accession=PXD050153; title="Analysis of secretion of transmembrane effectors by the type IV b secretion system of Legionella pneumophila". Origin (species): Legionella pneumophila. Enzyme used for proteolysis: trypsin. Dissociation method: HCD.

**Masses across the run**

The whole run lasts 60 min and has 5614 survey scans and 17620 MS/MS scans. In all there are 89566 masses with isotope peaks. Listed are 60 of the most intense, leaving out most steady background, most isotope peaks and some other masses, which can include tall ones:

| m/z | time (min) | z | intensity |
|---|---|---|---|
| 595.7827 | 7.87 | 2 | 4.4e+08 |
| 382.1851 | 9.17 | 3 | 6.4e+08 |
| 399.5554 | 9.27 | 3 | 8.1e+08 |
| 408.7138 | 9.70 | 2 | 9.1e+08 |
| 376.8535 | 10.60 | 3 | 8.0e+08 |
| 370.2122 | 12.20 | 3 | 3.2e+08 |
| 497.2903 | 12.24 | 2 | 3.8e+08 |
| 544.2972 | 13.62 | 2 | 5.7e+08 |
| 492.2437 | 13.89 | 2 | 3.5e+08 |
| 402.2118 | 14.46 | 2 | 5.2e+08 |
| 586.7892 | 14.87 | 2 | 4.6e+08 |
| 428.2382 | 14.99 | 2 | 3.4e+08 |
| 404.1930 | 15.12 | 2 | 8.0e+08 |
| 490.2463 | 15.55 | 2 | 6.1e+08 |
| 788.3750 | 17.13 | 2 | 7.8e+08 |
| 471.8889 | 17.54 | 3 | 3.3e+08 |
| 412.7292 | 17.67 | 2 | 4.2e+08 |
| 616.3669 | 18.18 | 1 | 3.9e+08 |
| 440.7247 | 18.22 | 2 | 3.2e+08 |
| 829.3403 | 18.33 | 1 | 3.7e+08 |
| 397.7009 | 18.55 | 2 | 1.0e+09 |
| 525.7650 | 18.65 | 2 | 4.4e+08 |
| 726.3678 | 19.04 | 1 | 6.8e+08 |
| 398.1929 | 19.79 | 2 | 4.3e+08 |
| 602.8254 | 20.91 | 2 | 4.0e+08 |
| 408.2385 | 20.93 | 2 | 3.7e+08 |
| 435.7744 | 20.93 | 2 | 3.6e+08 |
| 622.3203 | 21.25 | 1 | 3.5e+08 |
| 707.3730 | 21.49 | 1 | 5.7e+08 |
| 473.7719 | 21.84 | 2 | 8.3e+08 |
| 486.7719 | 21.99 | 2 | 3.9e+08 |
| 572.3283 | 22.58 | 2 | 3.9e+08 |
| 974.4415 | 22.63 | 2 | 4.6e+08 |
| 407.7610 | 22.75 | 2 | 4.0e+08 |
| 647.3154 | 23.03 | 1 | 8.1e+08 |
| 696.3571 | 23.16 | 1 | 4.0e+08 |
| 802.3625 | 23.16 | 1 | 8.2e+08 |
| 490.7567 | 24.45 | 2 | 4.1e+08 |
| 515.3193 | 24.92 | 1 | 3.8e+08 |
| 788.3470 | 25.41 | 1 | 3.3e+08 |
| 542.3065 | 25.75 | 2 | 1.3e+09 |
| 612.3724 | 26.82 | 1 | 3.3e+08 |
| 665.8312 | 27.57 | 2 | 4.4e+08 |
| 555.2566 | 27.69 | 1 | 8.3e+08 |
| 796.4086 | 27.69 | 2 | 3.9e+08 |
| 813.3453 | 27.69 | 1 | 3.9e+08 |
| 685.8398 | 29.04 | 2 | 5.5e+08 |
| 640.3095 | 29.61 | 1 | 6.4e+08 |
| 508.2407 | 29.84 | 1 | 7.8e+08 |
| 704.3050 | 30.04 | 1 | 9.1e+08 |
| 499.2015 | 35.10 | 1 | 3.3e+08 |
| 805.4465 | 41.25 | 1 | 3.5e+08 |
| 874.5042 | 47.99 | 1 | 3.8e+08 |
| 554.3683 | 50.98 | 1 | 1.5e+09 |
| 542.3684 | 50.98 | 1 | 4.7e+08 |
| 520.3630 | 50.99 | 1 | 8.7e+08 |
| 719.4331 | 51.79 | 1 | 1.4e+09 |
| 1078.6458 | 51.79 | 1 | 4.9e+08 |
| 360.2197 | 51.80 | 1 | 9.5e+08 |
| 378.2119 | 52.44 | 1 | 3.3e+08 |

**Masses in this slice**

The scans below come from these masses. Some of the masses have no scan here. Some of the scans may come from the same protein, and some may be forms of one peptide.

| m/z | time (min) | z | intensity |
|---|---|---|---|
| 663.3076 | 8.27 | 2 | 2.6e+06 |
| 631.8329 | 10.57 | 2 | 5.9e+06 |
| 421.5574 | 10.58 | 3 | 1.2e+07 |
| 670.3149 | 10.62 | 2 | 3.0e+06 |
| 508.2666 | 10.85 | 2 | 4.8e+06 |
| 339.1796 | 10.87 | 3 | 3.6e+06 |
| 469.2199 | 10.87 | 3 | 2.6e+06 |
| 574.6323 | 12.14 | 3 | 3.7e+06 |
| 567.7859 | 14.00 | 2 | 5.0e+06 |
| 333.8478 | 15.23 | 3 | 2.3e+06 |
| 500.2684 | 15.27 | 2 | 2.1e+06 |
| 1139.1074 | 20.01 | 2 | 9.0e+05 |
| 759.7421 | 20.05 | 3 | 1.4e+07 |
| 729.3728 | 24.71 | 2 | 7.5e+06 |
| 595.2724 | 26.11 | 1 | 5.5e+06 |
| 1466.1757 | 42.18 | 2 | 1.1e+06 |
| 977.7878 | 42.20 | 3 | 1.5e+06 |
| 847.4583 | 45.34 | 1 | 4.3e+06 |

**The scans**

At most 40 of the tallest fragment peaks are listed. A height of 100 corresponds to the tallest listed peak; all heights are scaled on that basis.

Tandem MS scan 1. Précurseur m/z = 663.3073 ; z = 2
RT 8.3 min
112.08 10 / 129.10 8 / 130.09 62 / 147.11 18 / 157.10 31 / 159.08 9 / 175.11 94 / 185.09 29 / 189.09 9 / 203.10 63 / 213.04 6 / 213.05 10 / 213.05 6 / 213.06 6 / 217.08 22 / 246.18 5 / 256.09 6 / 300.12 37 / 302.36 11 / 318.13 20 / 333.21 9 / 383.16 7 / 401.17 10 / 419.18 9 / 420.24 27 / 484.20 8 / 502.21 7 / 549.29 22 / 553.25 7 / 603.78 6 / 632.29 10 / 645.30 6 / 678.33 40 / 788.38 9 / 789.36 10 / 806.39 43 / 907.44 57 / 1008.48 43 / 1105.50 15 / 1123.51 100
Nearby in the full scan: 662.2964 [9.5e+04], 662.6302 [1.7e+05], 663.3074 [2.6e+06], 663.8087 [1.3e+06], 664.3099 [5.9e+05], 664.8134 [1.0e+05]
Leading candidate: TTDTTQEESSVK - near certain, 99%
Interpreted peaks: y(1)-H2O at 129.10, y(1)-NH3 at 130.09, y(1) at 147.11, a(2) at 175.11, b(2)-H2O at 185.09, internal-TD-CO at 189.09, b(2) at 203.10, internal-TD at 217.08, y(2) at 246.18, b(3)-H2O at 300.12, b(3) at 318.13, y(3) at 333.21, b(4)-H2O at 401.17, b(4) at 419.18, y(4) at 420.24, b(5)-H2O at 502.21, y(5) at 549.29, y(10)-H2O^2 at 553.25, y(11)-H2O^2 at 603.78, y(6) at 678.33, y(7)-H2O at 788.38, y(7)-NH3 at 789.36, y(7) at 806.39, y(8) at 907.44, y(9) at 1008.48, y(10)-H2O at 1105.50, y(10) at 1123.51

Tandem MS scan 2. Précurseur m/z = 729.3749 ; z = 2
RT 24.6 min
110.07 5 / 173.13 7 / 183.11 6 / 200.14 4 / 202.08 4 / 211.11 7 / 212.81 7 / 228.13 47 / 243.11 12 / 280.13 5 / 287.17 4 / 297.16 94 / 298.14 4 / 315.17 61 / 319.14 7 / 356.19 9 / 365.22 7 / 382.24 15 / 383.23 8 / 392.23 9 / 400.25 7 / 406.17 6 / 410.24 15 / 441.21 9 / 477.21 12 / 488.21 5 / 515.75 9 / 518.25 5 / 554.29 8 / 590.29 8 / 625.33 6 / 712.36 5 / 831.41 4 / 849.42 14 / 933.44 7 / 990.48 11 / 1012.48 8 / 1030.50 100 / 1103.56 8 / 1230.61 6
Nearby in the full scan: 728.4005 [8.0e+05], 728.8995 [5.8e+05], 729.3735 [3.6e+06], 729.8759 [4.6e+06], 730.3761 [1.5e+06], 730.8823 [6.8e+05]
Leading candidate: LNSIPSQQIASHY - near certain, 99%
Interpreted peaks: Imm-H at 110.07, a(2) at 200.14, internal-NS at 202.08, b(2)-NH3 at 211.11, b(2) at 228.13, a(3) at 287.17, b(3)-H2O at 297.16, b(3)-NH3 at 298.14, b(3) at 315.17, y(2) at 319.14, y(3) at 406.17, b(4)-H2O at 410.24, internal-PSQQ at 441.21, y(4) at 477.21, y(9)^2 at 515.75, internal-PSQQI at 554.29, y(5) at 590.29, internal-PSQQIA at 625.33, y(8) at 933.44, y(9)-H2O at 1012.48, y(9) at 1030.50, y(11) at 1230.61

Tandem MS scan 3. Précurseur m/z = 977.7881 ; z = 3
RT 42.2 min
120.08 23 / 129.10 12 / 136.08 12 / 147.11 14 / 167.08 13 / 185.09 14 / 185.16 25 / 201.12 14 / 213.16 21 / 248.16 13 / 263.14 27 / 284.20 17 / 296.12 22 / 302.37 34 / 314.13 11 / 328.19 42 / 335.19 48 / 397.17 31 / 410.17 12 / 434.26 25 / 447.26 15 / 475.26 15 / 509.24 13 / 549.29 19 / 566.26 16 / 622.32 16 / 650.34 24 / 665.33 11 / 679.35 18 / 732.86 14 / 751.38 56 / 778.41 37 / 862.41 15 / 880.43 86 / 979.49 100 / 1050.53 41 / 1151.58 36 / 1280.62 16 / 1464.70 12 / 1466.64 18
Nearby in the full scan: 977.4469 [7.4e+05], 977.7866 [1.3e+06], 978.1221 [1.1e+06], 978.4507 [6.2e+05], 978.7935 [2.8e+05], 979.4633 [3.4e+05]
Leading candidate: VLDFFGVDQSEDNPSETAVETTDVSTK via the M+1 peak - near certain, 99%
Interpreted peaks: Imm-F at 120.08, y(1)-H2O at 129.10, y(1) at 147.11, internal-PS-H2O at 167.08, internal-PS at 185.09, a(2) at 185.16, b(2) at 213.16, y(2) at 248.16, internal-PSE-H2O at 296.12, internal-PSE at 314.13, b(3) at 328.19, y(3) at 335.19, internal-DFF at 410.17, y(4) at 434.26, a(4) at 447.26, b(4) at 475.26, y(5) at 549.29, b(5) at 622.32, y(6) at 650.34, b(6) at 679.35, y(14)^2 at 732.86, y(7) at 751.38, b(7) at 778.41, y(8)-H2O at 862.41, y(8) at 880.43, y(9) at 979.49, y(10) at 1050.53, y(11) at 1151.58, y(12) at 1280.62, y(14) at 1464.70, b(13) at 1466.64

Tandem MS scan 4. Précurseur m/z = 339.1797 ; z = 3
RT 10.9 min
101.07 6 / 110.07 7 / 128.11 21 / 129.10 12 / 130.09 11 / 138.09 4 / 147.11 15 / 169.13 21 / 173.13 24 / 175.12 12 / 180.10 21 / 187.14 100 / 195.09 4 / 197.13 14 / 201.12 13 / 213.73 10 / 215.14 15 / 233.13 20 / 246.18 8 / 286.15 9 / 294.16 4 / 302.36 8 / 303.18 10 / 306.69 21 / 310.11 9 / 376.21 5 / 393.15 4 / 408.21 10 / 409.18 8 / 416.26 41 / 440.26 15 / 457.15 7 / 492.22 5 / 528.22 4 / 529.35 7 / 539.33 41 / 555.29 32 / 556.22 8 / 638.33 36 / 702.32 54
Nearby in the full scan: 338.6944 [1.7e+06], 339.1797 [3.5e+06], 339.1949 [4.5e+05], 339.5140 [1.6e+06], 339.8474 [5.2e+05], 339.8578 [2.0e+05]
Leading candidate: VTLM[Oxidation]DGHVK - near certain, 99%
Interpreted peaks: Imm-H at 110.07, y(1)-H2O at 129.10, y(1)-NH3 at 130.09, y(1) at 147.11, a(2) at 173.13, b(2) at 201.12, y(2) at 246.18, internal-GHV at 294.16, internal-DGH at 310.11, y(7)-CH4SO^2 at 376.21, y(7)^2 at 408.21, internal-DGHV at 409.18, y(4) at 440.26, internal-M[Oxidation]DGH at 457.15, y(5) at 555.29, y(6)-CH4SO at 638.33, y(6) at 702.32

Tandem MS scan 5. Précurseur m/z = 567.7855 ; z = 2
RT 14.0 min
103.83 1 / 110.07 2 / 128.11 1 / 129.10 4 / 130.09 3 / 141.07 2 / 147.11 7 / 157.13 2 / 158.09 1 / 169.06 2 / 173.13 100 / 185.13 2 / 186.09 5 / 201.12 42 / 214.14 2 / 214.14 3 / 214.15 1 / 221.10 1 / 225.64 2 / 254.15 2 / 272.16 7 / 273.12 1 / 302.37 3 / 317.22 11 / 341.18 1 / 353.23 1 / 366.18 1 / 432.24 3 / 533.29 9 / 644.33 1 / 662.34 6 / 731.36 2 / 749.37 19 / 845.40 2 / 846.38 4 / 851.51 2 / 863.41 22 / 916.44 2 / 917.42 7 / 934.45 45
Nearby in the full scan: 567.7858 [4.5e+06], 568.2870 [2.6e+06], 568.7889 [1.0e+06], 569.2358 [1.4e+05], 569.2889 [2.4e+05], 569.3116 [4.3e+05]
Leading candidate: SLANSETDGIK - near certain, 99%
Interpreted peaks: y(1)-H2O at 129.10, y(1)-NH3 at 130.09, y(1) at 147.11, internal-LA-CO at 157.13, internal-AN-CO at 158.09, a(2) at 173.13, internal-LA at 185.13, internal-AN at 186.09, b(2) at 201.12, b(3)-H2O at 254.15, b(3) at 272.16, internal-ANS at 273.12, y(3) at 317.22, y(7)-H2O^2 at 366.18, y(4) at 432.24, y(5) at 533.29, y(6)-H2O at 644.33, y(6) at 662.34, y(7)-H2O at 731.36, y(7) at 749.37, y(8)-H2O at 845.40, y(8)-NH3 at 846.38, y(8) at 863.41, y(9)-H2O at 916.44, y(9)-NH3 at 917.42, y(9) at 934.45

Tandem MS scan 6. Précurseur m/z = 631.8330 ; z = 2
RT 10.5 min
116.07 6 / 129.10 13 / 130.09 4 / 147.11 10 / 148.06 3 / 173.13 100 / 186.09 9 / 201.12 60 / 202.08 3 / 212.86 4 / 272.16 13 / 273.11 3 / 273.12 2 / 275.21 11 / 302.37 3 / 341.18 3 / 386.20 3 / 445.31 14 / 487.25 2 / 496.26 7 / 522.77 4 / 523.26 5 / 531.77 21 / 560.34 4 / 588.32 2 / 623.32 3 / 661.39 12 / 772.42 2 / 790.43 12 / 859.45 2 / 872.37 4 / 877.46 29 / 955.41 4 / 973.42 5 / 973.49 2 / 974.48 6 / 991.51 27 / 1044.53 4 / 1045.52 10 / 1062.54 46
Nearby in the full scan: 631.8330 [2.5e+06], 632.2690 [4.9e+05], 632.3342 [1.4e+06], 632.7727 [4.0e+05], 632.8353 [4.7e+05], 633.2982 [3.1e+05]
Relative to scan 5, the neutral mass is about 128.10 Da heavier. Recurring here: scan 5's b(2), b(3) and y(1). Shifted by that mass: scan 5's y(3) to 445.31 (y(4) here), y(4) to 560.34 (y(5) here), y(5) to 661.39 (y(6) here), y(6) to 790.43 (y(7) here), y(7) to 877.46 (y(8) here).
Leading candidate: SLANSETDGIKK - near certain, 99%
Interpreted peaks: y(1)-H2O at 129.10, y(1)-NH3 at 130.09, y(1) at 147.11, a(2) at 173.13, internal-AN at 186.09, b(2) at 201.12, internal-NS at 202.08, b(3) at 272.16, internal-ANS at 273.12, y(2) at 275.21, b(4) at 386.20, y(4) at 445.31, y(9)-H2O^2 at 487.25, y(9)^2 at 496.26, y(10)-H2O^2 at 522.77, y(10)-NH3^2 at 523.26, y(10)^2 at 531.77, y(5) at 560.34, y(11)^2 at 588.32, precursor-NH3^2 at 623.32, y(6) at 661.39, y(7)-H2O at 772.42, y(7) at 790.43, y(8)-H2O at 859.45, y(8) at 877.46, y(9)-H2O at 973.49, y(9)-NH3 at 974.48, y(9) at 991.51, y(10)-H2O at 1044.53, y(10)-NH3 at 1045.52, y(10) at 1062.54

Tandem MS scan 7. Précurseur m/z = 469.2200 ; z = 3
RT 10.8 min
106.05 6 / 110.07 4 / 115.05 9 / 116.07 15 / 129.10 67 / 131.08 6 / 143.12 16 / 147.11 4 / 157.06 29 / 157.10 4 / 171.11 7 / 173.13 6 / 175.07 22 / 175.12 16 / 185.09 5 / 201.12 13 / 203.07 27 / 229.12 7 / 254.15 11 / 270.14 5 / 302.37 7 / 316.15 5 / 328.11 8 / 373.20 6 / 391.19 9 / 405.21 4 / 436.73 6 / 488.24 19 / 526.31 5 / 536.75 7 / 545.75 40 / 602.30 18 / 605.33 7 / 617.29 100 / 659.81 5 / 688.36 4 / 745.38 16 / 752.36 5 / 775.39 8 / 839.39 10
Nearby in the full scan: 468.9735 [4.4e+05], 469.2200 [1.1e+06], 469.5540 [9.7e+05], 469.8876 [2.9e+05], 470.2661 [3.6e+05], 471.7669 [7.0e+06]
Leading candidate: SDIESEKPESER - near certain, 99%
Interpreted peaks: a(2) at 175.07, y(1) at 175.12, internal-DI-CO at 201.12, b(2) at 203.07, internal-DI at 229.12, b(3) at 316.15, y(6)^2 at 373.20, y(3) at 391.19, y(9)-H2O^2 at 536.75, y(9)^2 at 545.75, y(10)^2 at 602.30, y(5) at 617.29, y(11)^2 at 659.81, y(6) at 745.38

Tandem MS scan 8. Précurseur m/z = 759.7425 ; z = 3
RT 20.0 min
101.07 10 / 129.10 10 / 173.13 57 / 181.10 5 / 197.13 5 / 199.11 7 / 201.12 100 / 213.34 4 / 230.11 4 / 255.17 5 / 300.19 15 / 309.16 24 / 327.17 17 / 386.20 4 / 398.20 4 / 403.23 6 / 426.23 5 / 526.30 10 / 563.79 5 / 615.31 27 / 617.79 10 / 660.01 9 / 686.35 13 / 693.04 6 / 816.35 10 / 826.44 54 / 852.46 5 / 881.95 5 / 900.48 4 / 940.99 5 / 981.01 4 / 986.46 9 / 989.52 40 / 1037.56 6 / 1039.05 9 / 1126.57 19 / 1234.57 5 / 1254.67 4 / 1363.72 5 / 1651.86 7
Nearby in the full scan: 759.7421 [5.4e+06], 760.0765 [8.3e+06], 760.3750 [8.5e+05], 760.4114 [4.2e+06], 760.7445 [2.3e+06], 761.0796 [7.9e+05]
Leading candidate: TVVPTQPGGSVKPETIAPDQQK - very likely, 90%
Interpreted peaks: Imm-Q at 101.07, y(1)-H2O at 129.10, a(2) at 173.13, internal-PT-H2O at 181.10, internal-VP at 197.13, internal-PT at 199.11, b(2) at 201.12, internal-TQ at 230.11, b(3) at 300.19, internal-PTQ-H2O at 309.16, internal-PTQ at 327.17, y(3)-NH3 at 386.20, internal-PGGSV at 398.20, y(3) at 403.23, internal-VPTQ at 426.23, internal-PGGSVK at 526.30, y(10)^2 at 563.79, y(5) at 615.31, y(19)^3 at 660.01, y(6) at 686.35, y(20)^3 at 693.04, y(16)^2 at 826.44, y(17)-NH3^2 at 881.95, y(8) at 900.48, y(18)^2 at 940.99, y(19)-NH3^2 at 981.01, y(19)^2 at 989.52, y(20)^2 at 1039.05, y(10) at 1126.57, y(11) at 1254.67, y(16) at 1651.86

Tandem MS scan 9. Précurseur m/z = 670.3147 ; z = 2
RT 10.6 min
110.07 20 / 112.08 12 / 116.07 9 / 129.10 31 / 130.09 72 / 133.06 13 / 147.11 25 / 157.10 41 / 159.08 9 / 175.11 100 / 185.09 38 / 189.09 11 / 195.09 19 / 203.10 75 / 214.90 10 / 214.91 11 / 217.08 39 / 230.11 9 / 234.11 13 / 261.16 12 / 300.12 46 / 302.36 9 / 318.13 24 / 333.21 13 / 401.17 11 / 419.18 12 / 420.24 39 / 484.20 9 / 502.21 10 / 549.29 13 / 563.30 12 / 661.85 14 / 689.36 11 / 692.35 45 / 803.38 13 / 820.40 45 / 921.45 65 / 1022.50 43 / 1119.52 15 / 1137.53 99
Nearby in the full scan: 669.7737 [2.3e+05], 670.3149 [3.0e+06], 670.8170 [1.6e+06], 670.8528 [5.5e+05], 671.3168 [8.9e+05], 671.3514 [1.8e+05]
Leading candidate: no confident match

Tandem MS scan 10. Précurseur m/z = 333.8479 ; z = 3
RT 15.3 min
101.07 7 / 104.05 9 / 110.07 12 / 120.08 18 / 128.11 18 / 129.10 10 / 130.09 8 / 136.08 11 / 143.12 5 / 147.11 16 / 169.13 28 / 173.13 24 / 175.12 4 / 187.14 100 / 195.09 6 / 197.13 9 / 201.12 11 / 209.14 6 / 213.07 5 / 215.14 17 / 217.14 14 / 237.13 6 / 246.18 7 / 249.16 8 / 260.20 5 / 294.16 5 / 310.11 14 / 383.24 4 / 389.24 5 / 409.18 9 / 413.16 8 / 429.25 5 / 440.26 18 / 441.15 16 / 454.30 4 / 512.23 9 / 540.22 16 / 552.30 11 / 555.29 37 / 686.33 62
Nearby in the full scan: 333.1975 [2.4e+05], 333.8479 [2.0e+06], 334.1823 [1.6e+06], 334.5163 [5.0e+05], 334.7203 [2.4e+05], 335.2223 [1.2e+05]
Against scan 4, the neutral mass is about 16.00 Da lighter. Recurring here: scan 4's b(2), y(1), y(2), y(4) and y(5). Shifted by that mass: scan 4's y(6) to 686.33.
Leading candidate: VTLMDGHVK - near certain, 99%
Interpreted peaks: Imm-M at 104.05, Imm-H at 110.07, y(1)-H2O at 129.10, y(1)-NH3 at 130.09, y(1) at 147.11, a(2) at 173.13, b(2) at 201.12, y(2) at 246.18, internal-GHV at 294.16, internal-DGH at 310.11, y(3) at 383.24, internal-DGHV at 409.18, y(4) at 440.26, internal-MDGH at 441.15, y(5) at 555.29, y(6) at 686.33

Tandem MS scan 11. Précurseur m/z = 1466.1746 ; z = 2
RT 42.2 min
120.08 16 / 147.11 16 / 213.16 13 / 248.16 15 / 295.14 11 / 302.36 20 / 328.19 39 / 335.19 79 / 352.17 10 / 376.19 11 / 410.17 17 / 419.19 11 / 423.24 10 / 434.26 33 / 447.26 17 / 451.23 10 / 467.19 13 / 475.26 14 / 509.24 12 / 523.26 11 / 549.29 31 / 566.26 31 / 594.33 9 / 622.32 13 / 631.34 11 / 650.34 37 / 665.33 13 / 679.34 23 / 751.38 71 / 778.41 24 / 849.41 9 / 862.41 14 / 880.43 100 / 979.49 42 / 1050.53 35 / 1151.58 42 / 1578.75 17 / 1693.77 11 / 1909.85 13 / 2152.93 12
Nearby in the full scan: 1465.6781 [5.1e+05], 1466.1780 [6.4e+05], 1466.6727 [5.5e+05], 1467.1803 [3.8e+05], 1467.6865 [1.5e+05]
Leading candidate: VLDFFGVDQSEDNPSETAVETTDVSTK via the M+1 peak - near certain, 99%
Interpreted peaks: Imm-F at 120.08, y(1) at 147.11, b(2) at 213.16, y(2) at 248.16, internal-FF at 295.14, b(3) at 328.19, y(3) at 335.19, internal-FFG at 352.17, internal-LDF at 376.19, internal-DFF at 410.17, internal-FGVD at 419.19, y(4) at 434.26, a(4) at 447.26, internal-FFGV at 451.23, internal-DFFG at 467.19, b(4) at 475.26, internal-LDFF at 523.26, y(5) at 549.29, a(5) at 594.33, b(5) at 622.32, y(6) at 650.34, b(6) at 679.34, y(7) at 751.38, b(7) at 778.41, y(8)-H2O at 862.41, y(8) at 880.43, y(9) at 979.49, y(10) at 1050.53, y(11) at 1151.58, y(15) at 1578.75, y(16) at 1693.77, y(18) at 1909.85, y(20) at 2152.93

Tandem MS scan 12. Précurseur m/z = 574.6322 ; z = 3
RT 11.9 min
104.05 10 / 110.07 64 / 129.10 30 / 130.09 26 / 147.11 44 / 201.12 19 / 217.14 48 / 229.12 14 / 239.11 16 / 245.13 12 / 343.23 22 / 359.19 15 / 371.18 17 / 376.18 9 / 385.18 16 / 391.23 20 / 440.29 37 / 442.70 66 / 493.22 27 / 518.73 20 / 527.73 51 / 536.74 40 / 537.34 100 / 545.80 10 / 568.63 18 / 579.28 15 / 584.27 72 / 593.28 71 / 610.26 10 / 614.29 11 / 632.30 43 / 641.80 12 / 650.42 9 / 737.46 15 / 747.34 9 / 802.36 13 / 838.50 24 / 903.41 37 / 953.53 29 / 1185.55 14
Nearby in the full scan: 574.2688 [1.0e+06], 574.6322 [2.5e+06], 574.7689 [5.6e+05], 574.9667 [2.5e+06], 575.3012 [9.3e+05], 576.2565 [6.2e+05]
Leading candidate: RGETSTHDTSLPPPVK - near certain, 99%
Interpreted peaks: Imm-H at 110.07, y(1)-H2O at 129.10, y(1)-NH3 at 130.09, y(1) at 147.11, internal-SL at 201.12, internal-TH at 239.11, y(3) at 343.23, b(7)-H2O^2 at 376.18, b(7)^2 at 385.18, internal-PPPV at 391.23, y(4) at 440.29, b(8)^2 at 442.70, b(9)^2 at 493.22, b(10)-H2O^2 at 527.73, b(10)^2 at 536.74, y(5) at 537.34, y(10)^2 at 545.80, precursor-H2O^3 at 568.63, b(11)-H2O^2 at 584.27, b(11)^2 at 593.28, b(6)-H2O at 614.29, b(6) at 632.30, b(12)^2 at 641.80, y(6) at 650.42, y(7) at 737.46, y(8) at 838.50, y(9) at 953.53, b(11) at 1185.55

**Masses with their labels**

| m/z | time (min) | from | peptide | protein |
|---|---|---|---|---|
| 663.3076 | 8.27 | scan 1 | TTDTTQEESSVK | sidJ |
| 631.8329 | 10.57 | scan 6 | SLANSETDGIKK | sidJ |
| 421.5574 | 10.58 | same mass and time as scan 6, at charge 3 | SLANSETDGIKK | sidJ |
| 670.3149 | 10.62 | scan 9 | unassigned | - |
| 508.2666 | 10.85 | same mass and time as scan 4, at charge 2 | VTLM[Oxidation]DGHVK | sidJ |
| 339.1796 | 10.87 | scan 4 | VTLM[Oxidation]DGHVK | sidJ |
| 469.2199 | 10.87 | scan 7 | SDIESEKPESER | a variant or close relative of sidJ |
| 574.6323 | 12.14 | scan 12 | RGETSTHDTSLPPPVK | sidJ |
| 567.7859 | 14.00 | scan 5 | SLANSETDGIK | sidJ |
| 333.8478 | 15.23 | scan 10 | VTLMDGHVK | sidJ |
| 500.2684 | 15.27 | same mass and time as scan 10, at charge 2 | VTLMDGHVK | sidJ |
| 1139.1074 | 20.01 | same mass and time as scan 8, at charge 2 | TVVPTQPGGSVKPETIAPDQQK | sidJ |
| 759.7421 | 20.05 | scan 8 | TVVPTQPGGSVKPETIAPDQQK | sidJ |
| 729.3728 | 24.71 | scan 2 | LNSIPSQQIASHY | sidJ |
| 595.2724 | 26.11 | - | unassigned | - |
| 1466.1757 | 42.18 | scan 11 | VLDFFGVDQSEDNPSETAVETTDVSTK via the M+1 peak | sidJ |
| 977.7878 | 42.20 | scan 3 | VLDFFGVDQSEDNPSETAVETTDVSTK via the M+1 peak | sidJ |
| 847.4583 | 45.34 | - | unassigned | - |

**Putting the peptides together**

- Scans 1, 2, 3, 4, 5, 6, 7, 8, 10, 11 and 12: 9 peptides of Calmodulin-dependent glutamylase SidJ (sidJ, Q5ZTK6) or of its close relatives.